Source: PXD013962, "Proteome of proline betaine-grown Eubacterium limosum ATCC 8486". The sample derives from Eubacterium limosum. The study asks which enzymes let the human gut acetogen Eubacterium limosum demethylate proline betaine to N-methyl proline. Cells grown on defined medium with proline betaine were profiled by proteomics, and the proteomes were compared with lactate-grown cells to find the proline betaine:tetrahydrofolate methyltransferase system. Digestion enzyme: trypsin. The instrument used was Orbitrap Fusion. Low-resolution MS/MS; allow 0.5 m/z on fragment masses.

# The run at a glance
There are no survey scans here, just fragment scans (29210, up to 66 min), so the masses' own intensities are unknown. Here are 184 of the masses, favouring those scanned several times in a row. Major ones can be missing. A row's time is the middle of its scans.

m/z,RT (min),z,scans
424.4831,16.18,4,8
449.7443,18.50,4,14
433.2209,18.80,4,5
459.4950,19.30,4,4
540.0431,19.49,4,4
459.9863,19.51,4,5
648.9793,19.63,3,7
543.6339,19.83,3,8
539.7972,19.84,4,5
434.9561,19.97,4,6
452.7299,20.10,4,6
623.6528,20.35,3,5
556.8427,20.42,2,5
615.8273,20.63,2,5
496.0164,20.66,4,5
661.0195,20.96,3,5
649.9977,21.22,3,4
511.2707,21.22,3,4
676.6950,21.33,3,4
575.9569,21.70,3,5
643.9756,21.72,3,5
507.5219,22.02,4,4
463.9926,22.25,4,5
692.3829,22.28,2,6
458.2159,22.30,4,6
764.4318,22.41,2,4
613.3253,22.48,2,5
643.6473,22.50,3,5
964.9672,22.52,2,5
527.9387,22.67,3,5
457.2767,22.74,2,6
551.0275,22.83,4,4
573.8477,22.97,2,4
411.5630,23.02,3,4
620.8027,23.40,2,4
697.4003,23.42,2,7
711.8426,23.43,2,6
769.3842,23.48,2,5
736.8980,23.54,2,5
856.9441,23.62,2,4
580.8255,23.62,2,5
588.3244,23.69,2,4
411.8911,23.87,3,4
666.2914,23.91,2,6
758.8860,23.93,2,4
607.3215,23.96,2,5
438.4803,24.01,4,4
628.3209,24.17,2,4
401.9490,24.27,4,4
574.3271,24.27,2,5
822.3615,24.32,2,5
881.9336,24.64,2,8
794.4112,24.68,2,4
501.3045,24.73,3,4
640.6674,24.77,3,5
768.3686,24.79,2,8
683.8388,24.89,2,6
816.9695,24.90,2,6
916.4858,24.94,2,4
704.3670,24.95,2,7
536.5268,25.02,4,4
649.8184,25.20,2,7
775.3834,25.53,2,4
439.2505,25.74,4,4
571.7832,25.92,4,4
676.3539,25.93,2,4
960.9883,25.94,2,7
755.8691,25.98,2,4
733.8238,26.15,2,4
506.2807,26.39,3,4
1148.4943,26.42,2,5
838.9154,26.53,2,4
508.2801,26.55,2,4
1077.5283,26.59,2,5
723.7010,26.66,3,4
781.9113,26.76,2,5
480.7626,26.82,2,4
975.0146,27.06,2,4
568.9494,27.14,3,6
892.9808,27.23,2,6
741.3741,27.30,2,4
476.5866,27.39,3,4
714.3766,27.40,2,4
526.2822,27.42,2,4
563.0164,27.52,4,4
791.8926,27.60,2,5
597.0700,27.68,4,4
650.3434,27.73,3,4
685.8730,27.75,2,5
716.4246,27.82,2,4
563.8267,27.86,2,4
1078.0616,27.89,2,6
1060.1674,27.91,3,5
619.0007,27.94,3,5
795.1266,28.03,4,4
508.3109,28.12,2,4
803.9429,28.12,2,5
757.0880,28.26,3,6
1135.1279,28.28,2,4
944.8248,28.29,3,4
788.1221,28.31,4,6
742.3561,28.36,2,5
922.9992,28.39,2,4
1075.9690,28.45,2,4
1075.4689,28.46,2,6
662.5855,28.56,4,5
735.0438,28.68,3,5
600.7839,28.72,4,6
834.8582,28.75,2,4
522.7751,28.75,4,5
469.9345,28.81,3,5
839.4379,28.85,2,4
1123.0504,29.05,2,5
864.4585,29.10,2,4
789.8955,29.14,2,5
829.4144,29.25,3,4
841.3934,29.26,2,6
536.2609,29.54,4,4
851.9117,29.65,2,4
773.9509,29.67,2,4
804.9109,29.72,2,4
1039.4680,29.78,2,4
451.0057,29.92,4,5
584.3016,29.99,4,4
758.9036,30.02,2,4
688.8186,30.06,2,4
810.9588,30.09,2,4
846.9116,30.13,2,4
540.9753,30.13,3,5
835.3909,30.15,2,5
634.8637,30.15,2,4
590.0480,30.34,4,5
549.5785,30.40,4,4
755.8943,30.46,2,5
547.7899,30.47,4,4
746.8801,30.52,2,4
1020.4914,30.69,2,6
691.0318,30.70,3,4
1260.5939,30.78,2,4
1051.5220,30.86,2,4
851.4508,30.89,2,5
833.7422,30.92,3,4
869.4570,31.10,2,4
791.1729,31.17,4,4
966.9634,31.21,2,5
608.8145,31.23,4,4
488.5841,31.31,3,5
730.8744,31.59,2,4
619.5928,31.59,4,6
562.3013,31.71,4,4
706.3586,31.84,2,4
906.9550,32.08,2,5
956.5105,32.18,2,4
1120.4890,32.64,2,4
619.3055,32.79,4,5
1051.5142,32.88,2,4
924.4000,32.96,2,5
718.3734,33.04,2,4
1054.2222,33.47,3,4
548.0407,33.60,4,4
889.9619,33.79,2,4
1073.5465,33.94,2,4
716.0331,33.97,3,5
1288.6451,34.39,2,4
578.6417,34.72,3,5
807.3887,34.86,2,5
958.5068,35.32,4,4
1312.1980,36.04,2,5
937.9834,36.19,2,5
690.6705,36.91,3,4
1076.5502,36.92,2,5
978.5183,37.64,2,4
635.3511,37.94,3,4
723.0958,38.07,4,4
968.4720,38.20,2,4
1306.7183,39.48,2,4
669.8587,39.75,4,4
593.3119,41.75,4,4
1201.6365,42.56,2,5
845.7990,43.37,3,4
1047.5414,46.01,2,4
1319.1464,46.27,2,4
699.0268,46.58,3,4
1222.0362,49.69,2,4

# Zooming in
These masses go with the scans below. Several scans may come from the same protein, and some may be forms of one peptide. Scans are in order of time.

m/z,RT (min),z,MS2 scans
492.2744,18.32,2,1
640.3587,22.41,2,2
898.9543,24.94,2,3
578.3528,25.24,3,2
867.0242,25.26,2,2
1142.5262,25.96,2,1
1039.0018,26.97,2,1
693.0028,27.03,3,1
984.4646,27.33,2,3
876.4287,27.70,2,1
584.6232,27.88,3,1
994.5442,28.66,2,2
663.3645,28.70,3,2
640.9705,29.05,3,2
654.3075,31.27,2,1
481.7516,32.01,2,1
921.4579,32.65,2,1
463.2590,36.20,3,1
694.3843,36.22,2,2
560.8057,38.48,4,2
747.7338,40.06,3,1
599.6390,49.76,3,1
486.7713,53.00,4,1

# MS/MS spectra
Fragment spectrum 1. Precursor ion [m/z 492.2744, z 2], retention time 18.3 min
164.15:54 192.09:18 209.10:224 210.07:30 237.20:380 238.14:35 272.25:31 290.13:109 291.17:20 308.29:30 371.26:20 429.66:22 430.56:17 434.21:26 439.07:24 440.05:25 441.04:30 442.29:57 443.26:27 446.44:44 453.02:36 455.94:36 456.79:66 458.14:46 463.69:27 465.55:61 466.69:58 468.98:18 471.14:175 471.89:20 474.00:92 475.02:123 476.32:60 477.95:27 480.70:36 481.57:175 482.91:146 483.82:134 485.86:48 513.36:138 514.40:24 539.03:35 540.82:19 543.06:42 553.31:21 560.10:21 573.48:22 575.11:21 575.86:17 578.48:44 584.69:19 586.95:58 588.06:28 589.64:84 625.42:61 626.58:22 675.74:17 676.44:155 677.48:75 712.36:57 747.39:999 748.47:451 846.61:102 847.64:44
Fragment matches:
747.39 → y7
748.47 → y7 13C
237.20 → b2
209.10 → a2
471.14 → b4
676.44 → y6
513.36 → y5
290.13 → b3-H2O
846.61 → y8
677.48 → y6 13C
442.29 → y4
712.36 → b7
847.64 → y8 13C
272.25 → y2
308.29 → b3
371.26 → y3
First choice: HVAYAAVPR
Estimated probability: 99%

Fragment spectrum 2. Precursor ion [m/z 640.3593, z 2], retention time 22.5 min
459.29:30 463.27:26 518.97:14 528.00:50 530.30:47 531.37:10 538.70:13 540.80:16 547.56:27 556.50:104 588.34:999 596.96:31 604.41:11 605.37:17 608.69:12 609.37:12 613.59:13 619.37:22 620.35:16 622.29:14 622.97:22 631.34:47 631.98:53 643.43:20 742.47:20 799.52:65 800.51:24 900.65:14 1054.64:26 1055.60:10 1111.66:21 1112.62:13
Fragment matches:
556.50 → y13 2+
799.52 → y9
528.00 → y12 2+
631.34 → precursor-H2O 2+
530.30 → y6
459.29 → y5
463.27 → b6-H2O
1054.64 → y12
800.51 → y9 13C
619.37 → b8-H2O
1111.66 → y13
643.43 → y7
742.47 → y8
1112.62 → y13 13C
1055.60 → y12 13C
531.37 → y6 13C
First choice: PAGPGTGVIAGGAVR
Estimated probability: 99%

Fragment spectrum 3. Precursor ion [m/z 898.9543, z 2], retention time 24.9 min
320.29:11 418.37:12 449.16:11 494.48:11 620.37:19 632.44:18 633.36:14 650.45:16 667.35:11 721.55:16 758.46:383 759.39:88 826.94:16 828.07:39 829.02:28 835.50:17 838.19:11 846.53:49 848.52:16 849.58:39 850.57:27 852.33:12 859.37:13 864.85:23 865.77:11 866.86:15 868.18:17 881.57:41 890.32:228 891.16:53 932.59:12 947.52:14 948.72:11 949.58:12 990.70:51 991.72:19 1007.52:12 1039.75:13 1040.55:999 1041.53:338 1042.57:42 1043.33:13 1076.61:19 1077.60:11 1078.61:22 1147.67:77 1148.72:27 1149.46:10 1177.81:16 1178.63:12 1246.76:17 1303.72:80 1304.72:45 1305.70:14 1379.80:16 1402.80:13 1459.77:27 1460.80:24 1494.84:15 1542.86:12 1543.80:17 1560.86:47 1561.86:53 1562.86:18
Fragment matches:
890.32 → precursor-H2O 2+
1303.72 → y13
1147.67 → y11
1561.86 → y16 13C
1560.86 → y16
1304.72 → y13 13C
849.58 → y17 2+
1148.72 → y11 13C
1459.77 → y15
1460.80 → y15 13C
1078.61 → b11
620.37 → y6
1379.80 → b14
848.52 → y8
949.58 → b10
First choice: VHTGVGVAEVEVSDDGVK
Estimated probability: 99%

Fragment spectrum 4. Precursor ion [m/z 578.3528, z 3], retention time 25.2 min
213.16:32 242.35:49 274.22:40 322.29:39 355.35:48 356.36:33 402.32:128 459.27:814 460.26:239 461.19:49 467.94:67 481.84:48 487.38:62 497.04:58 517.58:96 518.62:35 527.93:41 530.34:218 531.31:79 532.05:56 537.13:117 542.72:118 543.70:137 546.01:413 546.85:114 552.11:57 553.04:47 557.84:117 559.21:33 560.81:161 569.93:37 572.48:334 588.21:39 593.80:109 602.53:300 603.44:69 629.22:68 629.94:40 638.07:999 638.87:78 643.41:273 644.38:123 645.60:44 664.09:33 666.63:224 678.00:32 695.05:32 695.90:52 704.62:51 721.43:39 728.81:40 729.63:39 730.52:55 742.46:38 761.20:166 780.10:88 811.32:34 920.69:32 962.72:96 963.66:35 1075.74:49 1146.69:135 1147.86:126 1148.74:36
Compared with scan 2, the neutral mass is about 453.33 Da heavier. The peaks in common include scan 2's y5, y6, y7, y8 and y12 2+.
Fragment matches:
638.07 → b14 2+
459.27 → y5
546.01 → b12 2+
572.48 → precursor-H2O 3+
602.53 → b13 2+
643.41 → y7
460.26 → y5 13C
666.63 → b15 2+
530.34 → y6
761.20 → y17 2+
402.32 → y4
644.38 → y7 13C
537.13 → b12-H2O 2+
593.80 → b13-H2O 2+ or b13-NH3 2+
780.10 → b18 2+
531.31 → y6 13C
467.94 → b10 2+
730.52 → b17 2+
704.62 → y16 2+
527.93 → y12 2+
274.22 → y2
322.29 → y7 2+
742.46 → y8
213.16 → b2
695.05 → b16 2+
First choice: VLLKPAGPGTGVIAGGAVR
Estimated probability: 99%

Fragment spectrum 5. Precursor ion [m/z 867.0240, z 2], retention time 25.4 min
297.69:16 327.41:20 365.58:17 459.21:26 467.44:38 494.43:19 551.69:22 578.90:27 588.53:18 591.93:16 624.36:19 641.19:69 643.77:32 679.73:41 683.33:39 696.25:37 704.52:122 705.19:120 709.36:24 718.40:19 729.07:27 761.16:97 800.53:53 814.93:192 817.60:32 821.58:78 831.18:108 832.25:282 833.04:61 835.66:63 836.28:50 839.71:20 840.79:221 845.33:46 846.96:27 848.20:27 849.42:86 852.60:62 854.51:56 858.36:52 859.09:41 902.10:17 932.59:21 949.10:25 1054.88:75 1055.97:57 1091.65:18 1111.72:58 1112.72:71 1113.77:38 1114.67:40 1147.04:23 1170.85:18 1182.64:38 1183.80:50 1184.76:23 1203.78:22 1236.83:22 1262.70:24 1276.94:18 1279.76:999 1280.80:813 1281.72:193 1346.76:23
Same neutral mass as scan 4, at another charge and at about the same time. Shared peaks include that scan's y5, y16 2+ and y17 2+.
Fragment matches:
1279.76 → y15
1280.80 → y15 13C
704.52 → y16 2+
761.16 → y17 2+
1111.72 → y13
1182.64 → y14
817.60 → y18 2+
459.21 → y5
1262.70 → y15-NH3
1203.78 → b13
First choice: VLLKPAGPGTGVIAGGAVR
Estimated probability: 99%

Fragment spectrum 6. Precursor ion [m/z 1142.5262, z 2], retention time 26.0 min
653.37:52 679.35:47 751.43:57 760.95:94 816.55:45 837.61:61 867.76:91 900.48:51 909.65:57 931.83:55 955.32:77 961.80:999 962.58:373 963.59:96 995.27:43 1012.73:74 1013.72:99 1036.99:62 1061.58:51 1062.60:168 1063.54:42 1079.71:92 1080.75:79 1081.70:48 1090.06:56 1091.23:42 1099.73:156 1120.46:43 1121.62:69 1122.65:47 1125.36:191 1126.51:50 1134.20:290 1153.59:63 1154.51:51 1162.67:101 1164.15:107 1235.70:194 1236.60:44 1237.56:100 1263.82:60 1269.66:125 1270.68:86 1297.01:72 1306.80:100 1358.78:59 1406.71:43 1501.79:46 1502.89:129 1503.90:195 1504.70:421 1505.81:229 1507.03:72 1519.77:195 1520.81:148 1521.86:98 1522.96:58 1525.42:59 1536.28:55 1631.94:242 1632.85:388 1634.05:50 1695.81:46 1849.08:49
Fragment matches:
1631.94 → y15
1235.70 → y11
1062.60 → y9-NH3 or y19 2+
1306.80 → y12
1079.71 → y9
867.76 → b16 2+
1080.75 → y9 13C
909.65 → y7
931.83 → y17 2+
653.37 → b5
1061.58 → y9-H2O
1849.08 → b17
679.35 → y5
816.55 → y15 2+
1236.60 → y11 13C
First choice: C(cam)VYTEPEVAGVGLTEKDC(cam)EK
Estimated probability: 99%

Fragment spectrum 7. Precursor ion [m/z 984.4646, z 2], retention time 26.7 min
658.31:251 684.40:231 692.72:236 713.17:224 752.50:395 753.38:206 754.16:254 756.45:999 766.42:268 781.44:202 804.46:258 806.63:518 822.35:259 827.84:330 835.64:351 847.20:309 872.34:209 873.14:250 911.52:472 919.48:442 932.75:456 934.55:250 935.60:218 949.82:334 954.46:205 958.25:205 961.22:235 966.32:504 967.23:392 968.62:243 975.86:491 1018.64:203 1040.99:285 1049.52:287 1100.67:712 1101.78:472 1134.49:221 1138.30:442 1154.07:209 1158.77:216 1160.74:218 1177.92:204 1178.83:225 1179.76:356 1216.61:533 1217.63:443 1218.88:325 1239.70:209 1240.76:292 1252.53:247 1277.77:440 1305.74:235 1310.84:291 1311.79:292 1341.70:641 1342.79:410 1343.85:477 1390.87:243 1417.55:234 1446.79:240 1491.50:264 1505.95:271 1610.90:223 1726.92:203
Fragment matches:
1216.61 → b11-H2O
975.86 → precursor-H2O 2+
911.52 → b16 2+
1217.63 → b11-H2O 13C
919.48 → b8
1277.77 → y11
835.64 → y7
847.20 → b15 2+
1049.52 → y9
1505.95 → y13
822.35 → y14 2+
804.46 → b7
934.55 → y8
1390.87 → y12
1446.79 → b13-H2O
1726.92 → y15-NH3
First choice: SHTHDLLDDVTTEDIEK
Estimated probability: 99%

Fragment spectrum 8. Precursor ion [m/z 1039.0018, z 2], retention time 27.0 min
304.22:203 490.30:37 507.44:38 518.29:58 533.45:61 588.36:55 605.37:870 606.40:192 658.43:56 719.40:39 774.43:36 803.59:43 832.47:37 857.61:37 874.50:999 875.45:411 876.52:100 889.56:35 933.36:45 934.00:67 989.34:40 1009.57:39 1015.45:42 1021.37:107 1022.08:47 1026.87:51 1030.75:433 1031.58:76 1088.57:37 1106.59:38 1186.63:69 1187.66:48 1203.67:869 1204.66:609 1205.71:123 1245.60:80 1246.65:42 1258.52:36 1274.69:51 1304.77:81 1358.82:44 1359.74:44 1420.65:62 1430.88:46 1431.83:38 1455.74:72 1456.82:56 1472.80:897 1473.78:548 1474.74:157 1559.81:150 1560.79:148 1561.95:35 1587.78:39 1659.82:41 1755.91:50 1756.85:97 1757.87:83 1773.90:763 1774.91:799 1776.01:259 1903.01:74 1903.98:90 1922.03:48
Fragment matches:
874.50 → y8
1472.80 → y14
605.37 → b5
1203.67 → b11
1774.91 → b17 13C
1773.90 → b17
1204.66 → b11 13C
1473.78 → y14 13C
875.45 → y8 13C
304.22 → y2
606.40 → b5 13C
1559.81 → b15
1560.79 → b15 13C
1756.85 → b17-NH3
1757.87 → b17-NH3 13C
1245.60 → y12
1455.74 → y14-NH3
1186.63 → b11-NH3
518.29 → y4
1456.82 → y14-NH3 13C
588.36 → b5-NH3
1274.69 → b12
1755.91 → b17-H2O
1187.66 → b11-NH3 13C
1430.88 → b14
1359.74 → y13 13C
1358.82 → y13
803.59 → y7
1587.78 → y15
719.40 → b6
1431.83 → b14 13C
1088.57 → b10
832.47 → b7
490.30 → b4
889.56 → b8
First choice: RSFVDNLGAQDAGVEVDER
Estimated probability: 99%

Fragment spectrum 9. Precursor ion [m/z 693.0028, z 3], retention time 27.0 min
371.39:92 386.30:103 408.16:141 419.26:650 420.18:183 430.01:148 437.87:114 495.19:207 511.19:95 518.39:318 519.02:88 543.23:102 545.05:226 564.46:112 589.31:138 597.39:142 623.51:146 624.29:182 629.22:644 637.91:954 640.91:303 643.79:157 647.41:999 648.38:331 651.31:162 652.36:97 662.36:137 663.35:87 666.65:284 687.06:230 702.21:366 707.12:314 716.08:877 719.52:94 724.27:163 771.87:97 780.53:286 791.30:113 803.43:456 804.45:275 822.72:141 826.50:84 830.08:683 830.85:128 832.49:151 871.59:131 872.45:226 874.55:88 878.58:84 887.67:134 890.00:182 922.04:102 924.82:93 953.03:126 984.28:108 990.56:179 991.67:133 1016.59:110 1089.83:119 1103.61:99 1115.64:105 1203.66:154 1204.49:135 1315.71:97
The same neutral mass as scan 8, at another charge and at about the same time. Shared peaks include scan 8's b6, b7, b11, y4, y7 and y8.
Fragment matches:
647.41 → y5
637.91 → b12 2+
716.08 → b14 2+
830.08 → b16 2+
419.26 → y3
803.43 → y7
648.38 → y5 13C
518.39 → y4
707.12 → b14-H2O 2+
780.53 → b15 2+
666.65 → b13 2+
804.45 → y7 13C
872.45 → b8-NH3
545.05 → b10 2+
495.19 → y9 2+
420.18 → y3 13C
1203.66 → b11
832.49 → b7
623.51 → y12 2+
1204.49 → b11 13C
887.67 → b17 2+
871.59 → b8-H2O
437.87 → y8 2+
719.52 → b6
874.55 → y8
First choice: RSFVDNLGAQDAGVEVDER
Estimated probability: 99%

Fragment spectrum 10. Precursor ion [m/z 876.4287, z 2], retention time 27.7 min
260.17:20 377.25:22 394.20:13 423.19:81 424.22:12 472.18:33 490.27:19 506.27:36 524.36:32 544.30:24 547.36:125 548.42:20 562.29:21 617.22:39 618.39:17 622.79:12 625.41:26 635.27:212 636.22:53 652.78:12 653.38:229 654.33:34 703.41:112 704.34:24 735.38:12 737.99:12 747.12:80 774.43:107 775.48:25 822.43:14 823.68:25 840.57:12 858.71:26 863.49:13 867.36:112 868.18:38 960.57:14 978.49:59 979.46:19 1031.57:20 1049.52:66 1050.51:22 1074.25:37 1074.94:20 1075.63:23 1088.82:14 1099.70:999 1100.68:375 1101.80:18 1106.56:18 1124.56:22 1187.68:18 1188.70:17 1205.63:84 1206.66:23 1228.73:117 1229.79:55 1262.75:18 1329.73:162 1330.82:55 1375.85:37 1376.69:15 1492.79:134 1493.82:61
Against scan 6, this peptide measures about 532.19 Da lighter. Shared peaks include that scan's b5. Shifted by that mass: scan 6's y7 to 377.25 (y3 here), y9 to 547.36 (y5 here), y11 to 703.41 (y7 here), y12 to 774.43 (y8 here), y15 to 1099.70 (y11 here).
Fragment matches:
1099.70 → y11
1100.68 → y11 13C
653.38 → b5
635.27 → b5-H2O
1329.73 → y13
1492.79 → y14
547.36 → y5
1228.73 → y12
867.36 → precursor-H2O 2+
703.41 → y7
774.43 → y8
1205.63 → b11
423.19 → b3
747.12 → y14 2+
1049.52 → b9
1493.82 → y14 13C
978.49 → b8
1229.79 → y12 13C
1330.82 → y13 13C
636.22 → b5-H2O 13C
1375.85 → b13
506.27 → b4-H2O
654.33 → b5 13C
524.36 → b4
625.41 → a5
775.48 → y8 13C
704.34 → y7 13C
1206.66 → b11 13C
377.25 → y3
1050.51 → b9 13C
1031.57 → b9-H2O
260.17 → b2
548.42 → y5 13C
979.46 → b8 13C
1106.56 → b10
1376.69 → b13 13C
424.22 → b3 13C
First choice: C(cam)VYTEPEVAGVGLTEK
Estimated probability: 99%

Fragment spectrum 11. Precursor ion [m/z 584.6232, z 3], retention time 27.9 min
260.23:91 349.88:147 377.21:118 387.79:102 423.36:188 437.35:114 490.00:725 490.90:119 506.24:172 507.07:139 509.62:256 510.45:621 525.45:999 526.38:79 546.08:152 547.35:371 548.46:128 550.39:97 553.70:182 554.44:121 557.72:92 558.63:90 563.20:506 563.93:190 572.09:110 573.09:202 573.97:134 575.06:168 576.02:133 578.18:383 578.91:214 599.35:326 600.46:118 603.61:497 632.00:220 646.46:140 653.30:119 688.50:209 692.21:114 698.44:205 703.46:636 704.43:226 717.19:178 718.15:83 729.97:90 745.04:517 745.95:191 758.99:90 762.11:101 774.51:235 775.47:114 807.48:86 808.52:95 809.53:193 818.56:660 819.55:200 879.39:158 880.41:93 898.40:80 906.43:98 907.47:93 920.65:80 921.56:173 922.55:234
Same neutral mass as scan 10, in a different charge state and at about the same time. Shared peaks include that scan's b2, b5, y3, y5, y7 and y8.
Fragment matches:
525.45 → b9 2+
490.00 → b8 2+
703.46 → y7
603.61 → b11 2+
547.35 → y5
774.51 → y8
704.43 → y7 13C
632.00 → b12 2+
578.91 → precursor-H2O 3+
688.50 → b13 2+
553.70 → b10 2+
506.24 → b4-H2O
879.39 → b7
646.46 → y6
548.46 → y5 13C
653.30 → b5
377.21 → y3
775.47 → y8 13C
437.35 → y9 2+
387.79 → y8 2+
550.39 → y11 2+
880.41 → b7 13C
260.23 → b2
First choice: C(cam)VYTEPEVAGVGLTEK
Estimated probability: 99%

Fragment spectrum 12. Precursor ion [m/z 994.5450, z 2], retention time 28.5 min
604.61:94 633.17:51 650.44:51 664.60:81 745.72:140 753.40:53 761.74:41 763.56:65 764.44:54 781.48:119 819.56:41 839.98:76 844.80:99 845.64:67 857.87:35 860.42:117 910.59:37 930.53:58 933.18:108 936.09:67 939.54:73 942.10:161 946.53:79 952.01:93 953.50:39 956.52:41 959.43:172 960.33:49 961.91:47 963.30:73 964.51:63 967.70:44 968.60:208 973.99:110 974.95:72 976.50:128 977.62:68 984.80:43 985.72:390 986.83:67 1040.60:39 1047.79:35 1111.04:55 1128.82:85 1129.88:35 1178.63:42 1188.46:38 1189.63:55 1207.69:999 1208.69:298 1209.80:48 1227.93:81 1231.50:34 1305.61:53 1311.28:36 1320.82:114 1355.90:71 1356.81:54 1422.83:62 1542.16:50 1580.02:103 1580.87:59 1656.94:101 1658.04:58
Fragment matches:
1207.69 → y12
985.72 → precursor-H2O 2+
1208.69 → y12 13C
781.48 → b8
860.42 → y9
1320.82 → y13
1580.02 → y16
1656.94 → b16
604.61 → y12 2+
1128.82 → b11
1227.93 → b12
1355.90 → b13
763.56 → b8-H2O
1580.87 → y16 13C
1658.04 → b16 13C
1189.63 → y12-H2O
1356.81 → b13 13C
650.44 → b7-H2O
1542.16 → b15
956.52 → y10-NH3
1129.88 → b11 13C
First choice: VPLVGTTIPHLVQGEDGAGK
Estimated probability: 99%

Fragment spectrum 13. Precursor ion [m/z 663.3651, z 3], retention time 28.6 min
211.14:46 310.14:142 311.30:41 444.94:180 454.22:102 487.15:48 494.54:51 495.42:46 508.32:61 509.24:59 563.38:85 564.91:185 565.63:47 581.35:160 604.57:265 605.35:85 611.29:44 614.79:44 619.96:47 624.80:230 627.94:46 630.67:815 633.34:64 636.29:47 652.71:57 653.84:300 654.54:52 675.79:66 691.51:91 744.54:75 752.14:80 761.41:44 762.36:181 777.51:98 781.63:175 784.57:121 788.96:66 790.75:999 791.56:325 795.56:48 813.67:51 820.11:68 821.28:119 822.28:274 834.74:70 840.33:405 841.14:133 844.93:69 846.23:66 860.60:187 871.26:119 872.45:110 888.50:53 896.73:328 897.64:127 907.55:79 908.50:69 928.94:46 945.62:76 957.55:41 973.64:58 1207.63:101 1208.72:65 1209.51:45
Same neutral mass as scan 12, at another charge and at about the same time. Recurring here: scan 12's b8, y12 and y12 2+.
Fragment matches:
790.75 → y16 2+
630.67 → y19 3+
840.33 → y17 2+
896.73 → y18 2+
604.57 → y12 2+
860.60 → y9 or b9-H2O
564.91 → b11 2+
762.36 → y15 2+ or b15-H2O 2+
781.63 → b8
310.14 → b3
1207.63 → y12
1208.72 → y12 13C
633.34 → y7
973.64 → y10
761.41 → y8
First choice: VPLVGTTIPHLVQGEDGAGK
Estimated probability: 90%

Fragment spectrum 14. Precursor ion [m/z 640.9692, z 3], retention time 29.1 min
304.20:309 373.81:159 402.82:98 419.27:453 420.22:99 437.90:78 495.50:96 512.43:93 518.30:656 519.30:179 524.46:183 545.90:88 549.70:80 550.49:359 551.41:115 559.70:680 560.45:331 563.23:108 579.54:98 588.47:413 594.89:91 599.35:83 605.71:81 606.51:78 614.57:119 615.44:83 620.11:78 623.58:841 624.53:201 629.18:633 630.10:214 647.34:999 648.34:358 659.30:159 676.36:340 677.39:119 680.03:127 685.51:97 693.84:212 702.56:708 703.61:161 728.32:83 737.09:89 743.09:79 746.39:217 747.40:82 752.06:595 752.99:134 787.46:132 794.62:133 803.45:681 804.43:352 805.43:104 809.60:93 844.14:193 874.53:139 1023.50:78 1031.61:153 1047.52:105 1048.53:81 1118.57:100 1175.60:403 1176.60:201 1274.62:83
Against scan 9, the neutral mass is about 156.10 Da lighter. The peaks in common include scan 9's y3, y4, y5, y7, y8, y8 2+, y9 2+ and y12 2+. Moved by the same mass, divided by the ion's charge: that scan's b6 to 563.23 (b5 here), b7 to 676.36 (b6 here), b11 to 1047.52 (b10 here), b13 2+ to 588.47 (b12 2+ here), b15 2+ to 702.56 (b14 2+ here).
Fragment matches:
647.34 → y5
623.58 → y12 2+
702.56 → b14 2+
803.45 → y7
559.70 → b11 2+ or y10 2+
518.30 → y4
752.06 → b15 2+
419.27 → y3
588.47 → b12 2+
1175.60 → b12
648.34 → y5 13C
676.36 → b6
304.20 → y2
746.39 → y6
1176.60 → b12 13C
844.14 → y16 2+
524.46 → b10 2+
519.30 → y4 13C
373.81 → y6 2+
659.30 → b6-NH3
874.53 → y8
794.62 → y15 2+
787.46 → b8-NH3
680.03 → y13 2+
677.39 → b6 13C
563.23 → b5
1047.52 → b10
1118.57 → b11
420.22 → y3 13C
579.54 → b12-H2O 2+
495.50 → y9 2+
809.60 → b16 2+
594.89 → y11 2+
737.09 → y14 2+
1274.62 → b13
747.40 → y6 13C
1048.53 → b10 13C
743.09 → b15-H2O 2+
437.90 → y8 2+
First choice: SFVDNLGAQDAGVEVDER
Estimated probability: 99%

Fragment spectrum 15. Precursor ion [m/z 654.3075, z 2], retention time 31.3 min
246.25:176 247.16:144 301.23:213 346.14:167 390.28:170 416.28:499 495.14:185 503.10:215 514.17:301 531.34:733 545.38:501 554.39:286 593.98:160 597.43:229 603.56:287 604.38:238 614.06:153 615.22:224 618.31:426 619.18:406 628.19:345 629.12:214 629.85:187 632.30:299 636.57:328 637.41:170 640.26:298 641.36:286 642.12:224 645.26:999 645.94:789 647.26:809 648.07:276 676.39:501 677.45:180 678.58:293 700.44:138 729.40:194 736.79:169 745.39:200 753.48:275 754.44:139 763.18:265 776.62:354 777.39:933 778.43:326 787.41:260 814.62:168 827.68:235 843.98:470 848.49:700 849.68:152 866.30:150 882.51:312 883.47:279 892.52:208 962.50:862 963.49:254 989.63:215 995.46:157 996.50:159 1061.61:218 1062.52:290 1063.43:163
Fragment matches:
645.26 → precursor-H2O 2+
777.39 → y7
962.50 → y9
531.34 → b5 or y10 2+
848.49 → y8
545.38 → y5
676.39 → y6
416.28 → y4
778.43 → y7 13C
514.17 → b5-NH3
632.30 → b6
1062.52 → b10
963.49 → y9 13C
615.22 → b6-NH3
1061.61 → y10
892.52 → b8
745.39 → b7-H2O
677.45 → y6 13C
246.25 → y2
346.14 → b3
1063.43 → b10 13C
849.68 → y8 13C
247.16 → b2
First choice: N(deam)MVNATMEGLAR
Estimated probability: 95%

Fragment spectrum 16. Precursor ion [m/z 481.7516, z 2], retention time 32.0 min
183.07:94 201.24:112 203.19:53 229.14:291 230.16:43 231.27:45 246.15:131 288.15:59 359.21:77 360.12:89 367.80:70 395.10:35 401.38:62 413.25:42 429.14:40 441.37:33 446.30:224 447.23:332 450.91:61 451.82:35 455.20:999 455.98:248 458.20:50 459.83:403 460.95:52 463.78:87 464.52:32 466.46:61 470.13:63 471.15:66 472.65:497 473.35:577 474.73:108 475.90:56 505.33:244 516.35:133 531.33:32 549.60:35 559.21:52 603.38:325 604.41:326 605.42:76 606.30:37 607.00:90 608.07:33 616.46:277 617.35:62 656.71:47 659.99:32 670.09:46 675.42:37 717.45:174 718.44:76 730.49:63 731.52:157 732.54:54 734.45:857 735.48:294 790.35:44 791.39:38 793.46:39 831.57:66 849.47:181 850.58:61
Fragment matches:
734.45 → y6
472.65 → precursor-H2O 2+
447.23 → b4
603.38 → y5
735.48 → y6 13C
229.14 → b2
849.47 → y7
717.45 → y6-NH3
516.35 → y4
201.24 → a2
360.12 → b3
718.44 → y6-NH3 13C
401.38 → y3
850.58 → y7 13C
288.15 → y2
429.14 → b4-H2O
675.42 → b6
First choice: IDMSDLLR
Estimated probability: 99%

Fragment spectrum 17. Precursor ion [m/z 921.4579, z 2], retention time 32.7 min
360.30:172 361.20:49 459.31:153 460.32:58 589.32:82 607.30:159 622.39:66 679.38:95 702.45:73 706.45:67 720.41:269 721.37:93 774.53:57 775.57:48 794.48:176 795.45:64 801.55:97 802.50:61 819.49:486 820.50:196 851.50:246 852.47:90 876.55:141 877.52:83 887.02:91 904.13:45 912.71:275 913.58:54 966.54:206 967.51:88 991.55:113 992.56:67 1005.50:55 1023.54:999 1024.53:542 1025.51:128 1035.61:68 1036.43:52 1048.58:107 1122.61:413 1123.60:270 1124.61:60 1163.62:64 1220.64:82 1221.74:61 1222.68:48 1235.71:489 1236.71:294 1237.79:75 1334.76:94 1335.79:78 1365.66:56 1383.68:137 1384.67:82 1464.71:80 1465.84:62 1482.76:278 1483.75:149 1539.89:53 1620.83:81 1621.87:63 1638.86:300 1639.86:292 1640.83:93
Fragment matches:
1023.54 → y11
1024.53 → y11 13C
1235.71 → y13
819.49 → b7
1122.61 → y12
1638.86 → b16
1236.71 → y13 13C
1639.86 → b16 13C
1482.76 → b14
912.71 → precursor-H2O 2+
1123.60 → y12 13C
720.41 → b6
851.50 → y9
966.54 → y10
820.50 → b7 13C
794.48 → y8
360.30 → y4
607.30 → b5
459.31 → y5
1483.75 → b14 13C
876.55 → b8
1383.68 → b13
991.55 → b9
1048.58 → b10
801.55 → b7-H2O
679.38 → y7
1334.76 → y14
721.37 → b6 13C
852.47 → y9 13C
967.51 → y10 13C
877.52 → b8 13C
1220.64 → b12
589.32 → b5-H2O
1384.67 → b13 13C
1620.83 → b16-H2O
1464.71 → b14-H2O
1335.79 → y14 13C
702.45 → b6-H2O
992.56 → b9 13C
622.39 → y6
1163.62 → b11
795.45 → y8 13C
1221.74 → b12 13C
460.32 → y5 13C
1365.66 → b13-H2O
1005.50 → y11-H2O
1539.89 → b15
361.20 → y4 13C
First choice: FSC(cam)LVIVGDGN(deam)GYVGVGK
Estimated probability: 99%

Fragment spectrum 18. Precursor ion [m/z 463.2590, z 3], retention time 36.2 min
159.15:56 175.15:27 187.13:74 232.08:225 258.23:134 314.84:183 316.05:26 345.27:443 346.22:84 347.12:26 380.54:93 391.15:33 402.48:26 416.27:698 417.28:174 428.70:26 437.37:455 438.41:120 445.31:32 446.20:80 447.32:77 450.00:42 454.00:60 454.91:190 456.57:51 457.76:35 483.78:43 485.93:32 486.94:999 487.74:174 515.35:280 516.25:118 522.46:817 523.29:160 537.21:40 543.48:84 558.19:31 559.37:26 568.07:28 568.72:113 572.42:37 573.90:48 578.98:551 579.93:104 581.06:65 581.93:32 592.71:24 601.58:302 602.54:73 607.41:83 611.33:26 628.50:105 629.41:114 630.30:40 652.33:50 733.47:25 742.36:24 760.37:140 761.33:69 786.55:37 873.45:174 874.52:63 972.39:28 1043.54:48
Fragment matches:
486.94 → b9 2+
522.46 → b10 2+
416.27 → y4
578.98 → b11 2+
345.27 → y3
601.58 → y11 2+
515.35 → y5
232.08 → y2
314.84 → y6 2+
417.28 → y4 13C
873.45 → b8
760.37 → b7
258.23 → y5 2+
629.41 → b6
628.50 → y6
380.54 → y7 2+ or b7 2+
607.41 → b12 2+
187.13 → b2
761.33 → b7 13C
874.52 → b8 13C
159.15 → a2
1043.54 → b10
630.30 → b6 13C
972.39 → b9
175.15 → y1
First choice: SVEAEIMLVAIGR
Estimated probability: 99%

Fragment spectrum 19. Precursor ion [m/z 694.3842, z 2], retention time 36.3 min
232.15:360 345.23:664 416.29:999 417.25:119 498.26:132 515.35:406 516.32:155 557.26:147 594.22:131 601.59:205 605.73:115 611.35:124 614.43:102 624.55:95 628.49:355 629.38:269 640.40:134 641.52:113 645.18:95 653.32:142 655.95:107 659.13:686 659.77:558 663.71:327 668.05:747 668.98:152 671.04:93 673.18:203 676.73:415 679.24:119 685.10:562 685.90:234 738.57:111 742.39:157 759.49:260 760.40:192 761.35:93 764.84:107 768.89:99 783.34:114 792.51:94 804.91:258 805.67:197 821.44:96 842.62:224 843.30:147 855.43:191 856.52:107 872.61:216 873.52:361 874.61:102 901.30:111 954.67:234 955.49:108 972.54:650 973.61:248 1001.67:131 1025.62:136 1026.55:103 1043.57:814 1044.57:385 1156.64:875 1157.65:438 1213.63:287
Same neutral mass as scan 18, in a different charge state and at about the same time. The peaks in common include that scan's b9, b10, y2, y3, y4, y5, y6 and y11 2+.
Fragment matches:
416.29 → y4
1156.64 → b11
1043.57 → b10
345.23 → y3
972.54 → b9
685.10 → precursor-H2O 2+
1157.65 → b11 13C
515.35 → y5
1044.57 → b10 13C
873.52 → b8
232.15 → y2
628.49 → y6
1213.63 → b12
759.49 → y7
973.61 → b9 13C
872.61 → y8
601.59 → y11 2+
855.43 → b8-H2O
742.39 → b7-H2O
1025.62 → b10-H2O
498.26 → b5-H2O
1001.67 → y9
611.35 → b6-H2O
417.25 → y4 13C
856.52 → b8-H2O 13C
1026.55 → b10-H2O 13C
874.61 → b8 13C
First choice: SVEAEIMLVAIGR
Estimated probability: 99%

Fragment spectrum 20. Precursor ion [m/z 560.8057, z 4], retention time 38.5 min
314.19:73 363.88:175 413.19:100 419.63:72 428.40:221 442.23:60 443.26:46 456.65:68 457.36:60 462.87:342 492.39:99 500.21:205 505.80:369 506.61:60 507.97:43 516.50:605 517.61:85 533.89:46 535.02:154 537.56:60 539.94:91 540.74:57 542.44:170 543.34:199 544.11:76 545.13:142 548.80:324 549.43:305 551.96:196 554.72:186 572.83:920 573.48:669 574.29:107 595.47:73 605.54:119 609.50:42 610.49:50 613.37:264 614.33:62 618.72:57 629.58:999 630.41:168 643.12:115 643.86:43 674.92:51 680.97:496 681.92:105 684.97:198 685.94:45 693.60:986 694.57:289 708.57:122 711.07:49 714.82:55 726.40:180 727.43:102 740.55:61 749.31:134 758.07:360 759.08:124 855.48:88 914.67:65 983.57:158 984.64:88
Fragment matches:
629.58 → y11 2+
693.60 → y12 2+
572.83 → y10 2+
516.50 → y9 2+
680.97 → y18 3+
505.80 → y13 3+
758.07 → y13 2+
462.87 → y12 3+
548.80 → b10 2+
613.37 → b6
726.40 → b7
542.44 → b5
983.57 → b9
605.54 → b11 2+
727.43 → b7 13C
413.19 → b4
539.94 → b10-H2O 2+
855.48 → b8
984.64 → b9 13C
314.19 → b3
914.67 → y16 2+
614.33 → b6 13C
711.07 → b13 2+
First choice: VTIVEALEQILPNEDKDVSK
Estimated probability: 99%

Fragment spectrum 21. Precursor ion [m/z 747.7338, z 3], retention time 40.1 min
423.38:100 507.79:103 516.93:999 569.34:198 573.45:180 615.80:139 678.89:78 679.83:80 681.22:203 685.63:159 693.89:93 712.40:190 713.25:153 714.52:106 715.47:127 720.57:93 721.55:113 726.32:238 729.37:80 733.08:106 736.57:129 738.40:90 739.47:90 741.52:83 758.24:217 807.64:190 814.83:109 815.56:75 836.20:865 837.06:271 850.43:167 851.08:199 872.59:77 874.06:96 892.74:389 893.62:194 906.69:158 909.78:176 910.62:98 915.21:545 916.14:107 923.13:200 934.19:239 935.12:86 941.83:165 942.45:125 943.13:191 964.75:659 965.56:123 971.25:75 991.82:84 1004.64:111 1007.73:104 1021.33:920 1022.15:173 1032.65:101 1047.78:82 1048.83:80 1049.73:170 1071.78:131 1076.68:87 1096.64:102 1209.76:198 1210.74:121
Against scan 20, this peptide measures about 0.99 Da heavier. Shared peaks include that scan's b7, y9 2+ and y12 2+.
Fragment matches:
516.93 → y9 2+
1021.33 → y18 2+
964.75 → y17 2+
915.21 → y16 2+
726.32 → b7
1209.76 → b11
573.45 → y10 2+
850.43 → y15 2+
1071.78 → y19 2+
1210.74 → b11 13C
1004.64 → b18 2+
814.83 → y14 2+
1096.64 → b10
1032.65 → y9
693.89 → y12 2+
First choice: VTIVEALEQILPN(deam)EDKDVSK
Estimated probability: 90%

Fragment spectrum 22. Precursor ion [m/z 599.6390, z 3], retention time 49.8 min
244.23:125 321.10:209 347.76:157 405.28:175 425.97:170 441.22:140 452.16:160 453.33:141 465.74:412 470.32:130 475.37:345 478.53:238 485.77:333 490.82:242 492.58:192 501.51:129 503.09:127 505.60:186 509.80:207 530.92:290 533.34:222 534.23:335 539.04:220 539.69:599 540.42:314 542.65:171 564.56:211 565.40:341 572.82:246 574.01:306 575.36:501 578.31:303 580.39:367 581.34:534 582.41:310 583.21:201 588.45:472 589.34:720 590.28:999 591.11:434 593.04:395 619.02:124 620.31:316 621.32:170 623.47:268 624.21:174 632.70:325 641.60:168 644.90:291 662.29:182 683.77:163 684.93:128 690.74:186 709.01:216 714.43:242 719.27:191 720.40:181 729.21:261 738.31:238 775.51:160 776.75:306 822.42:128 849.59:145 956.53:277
Fragment matches:
589.34 → b12 2+
539.69 → b11 2+
475.37 → b10 2+
632.70 → b13 2+
620.31 → y6
776.75 → b16 2+
533.34 → y5
539.04 → y10 2+
719.27 → y7
690.74 → b14 2+
621.32 → y6 13C
425.97 → b9 2+
849.59 → y17 2+
First choice: VHTGVGVAEVEVSDDGVK
Estimated probability: 99%

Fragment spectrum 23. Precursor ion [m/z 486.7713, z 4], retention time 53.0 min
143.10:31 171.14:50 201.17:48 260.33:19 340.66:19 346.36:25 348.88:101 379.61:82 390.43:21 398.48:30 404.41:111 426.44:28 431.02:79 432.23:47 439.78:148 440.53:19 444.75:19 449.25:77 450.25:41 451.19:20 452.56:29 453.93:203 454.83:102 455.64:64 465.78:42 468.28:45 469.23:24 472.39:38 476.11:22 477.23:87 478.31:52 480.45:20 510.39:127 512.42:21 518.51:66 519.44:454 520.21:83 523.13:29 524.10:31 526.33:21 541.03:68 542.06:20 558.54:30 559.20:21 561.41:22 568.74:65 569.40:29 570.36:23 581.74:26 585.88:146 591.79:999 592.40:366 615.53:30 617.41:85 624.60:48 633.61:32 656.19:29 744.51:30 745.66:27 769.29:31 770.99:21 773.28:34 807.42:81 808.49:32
Fragment matches: none
First choice: no confident match

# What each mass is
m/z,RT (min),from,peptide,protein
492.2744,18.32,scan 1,HVAYAAVPR,lpdA
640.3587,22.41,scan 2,PAGPGTGVIAGGAVR,rpsE
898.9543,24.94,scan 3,VHTGVGVAEVEVSDDGVK,lpdA
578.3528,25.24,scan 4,VLLKPAGPGTGVIAGGAVR,rpsE
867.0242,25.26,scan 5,VLLKPAGPGTGVIAGGAVR,rpsE
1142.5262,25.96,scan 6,C(cam)VYTEPEVAGVGLTEKDC(cam)EK,lpdA
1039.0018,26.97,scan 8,RSFVDNLGAQDAGVEVDER,lpdA
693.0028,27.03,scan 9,RSFVDNLGAQDAGVEVDER,lpdA
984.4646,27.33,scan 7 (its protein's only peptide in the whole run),SHTHDLLDDVTTEDIEK,Peptide-binding protein (A0AAC9W3M1) (rests on one peptide)
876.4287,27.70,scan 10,C(cam)VYTEPEVAGVGLTEK,lpdA
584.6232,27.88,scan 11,C(cam)VYTEPEVAGVGLTEK,lpdA
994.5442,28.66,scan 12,VPLVGTTIPHLVQGEDGAGK,rpsE
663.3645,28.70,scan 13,VPLVGTTIPHLVQGEDGAGK,rpsE
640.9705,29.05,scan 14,SFVDNLGAQDAGVEVDER,lpdA
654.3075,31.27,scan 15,N(deam)MVNATMEGLAR,rpsE
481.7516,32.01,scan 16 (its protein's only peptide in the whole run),IDMSDLLR,Serpin family protein (A0AAC9QRP7) (rests on one peptide)
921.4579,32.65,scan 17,FSC(cam)LVIVGDGN(deam)GYVGVGK,rpsE
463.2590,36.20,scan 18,SVEAEIMLVAIGR,lpdA
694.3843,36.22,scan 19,SVEAEIMLVAIGR,lpdA
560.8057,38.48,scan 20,VTIVEALEQILPNEDKDVSK,lpdA
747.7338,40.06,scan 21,VTIVEALEQILPN(deam)EDKDVSK,lpdA
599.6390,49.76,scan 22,VHTGVGVAEVEVSDDGVK,lpdA
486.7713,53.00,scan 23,unknown,-

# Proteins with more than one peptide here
- Scans 1, 3, 6, 8, 9, 10, 11, 14, 18, 19, 20, 21 and 22: 8 peptides of Dihydrolipoyl dehydrogenase (lpdA, A0AAC9QSL9). These scans cover residues 196-215, 228-245, 253-284 and 333-361 of its 457 residues.
- Scans 2, 4, 5, 12, 13, 15 and 17: 5 peptides of Small ribosomal subunit protein uS5 (rpsE, A0A0U3F725). These scans cover residues 35-52, 76-114 and 137-148 of its 168 residues.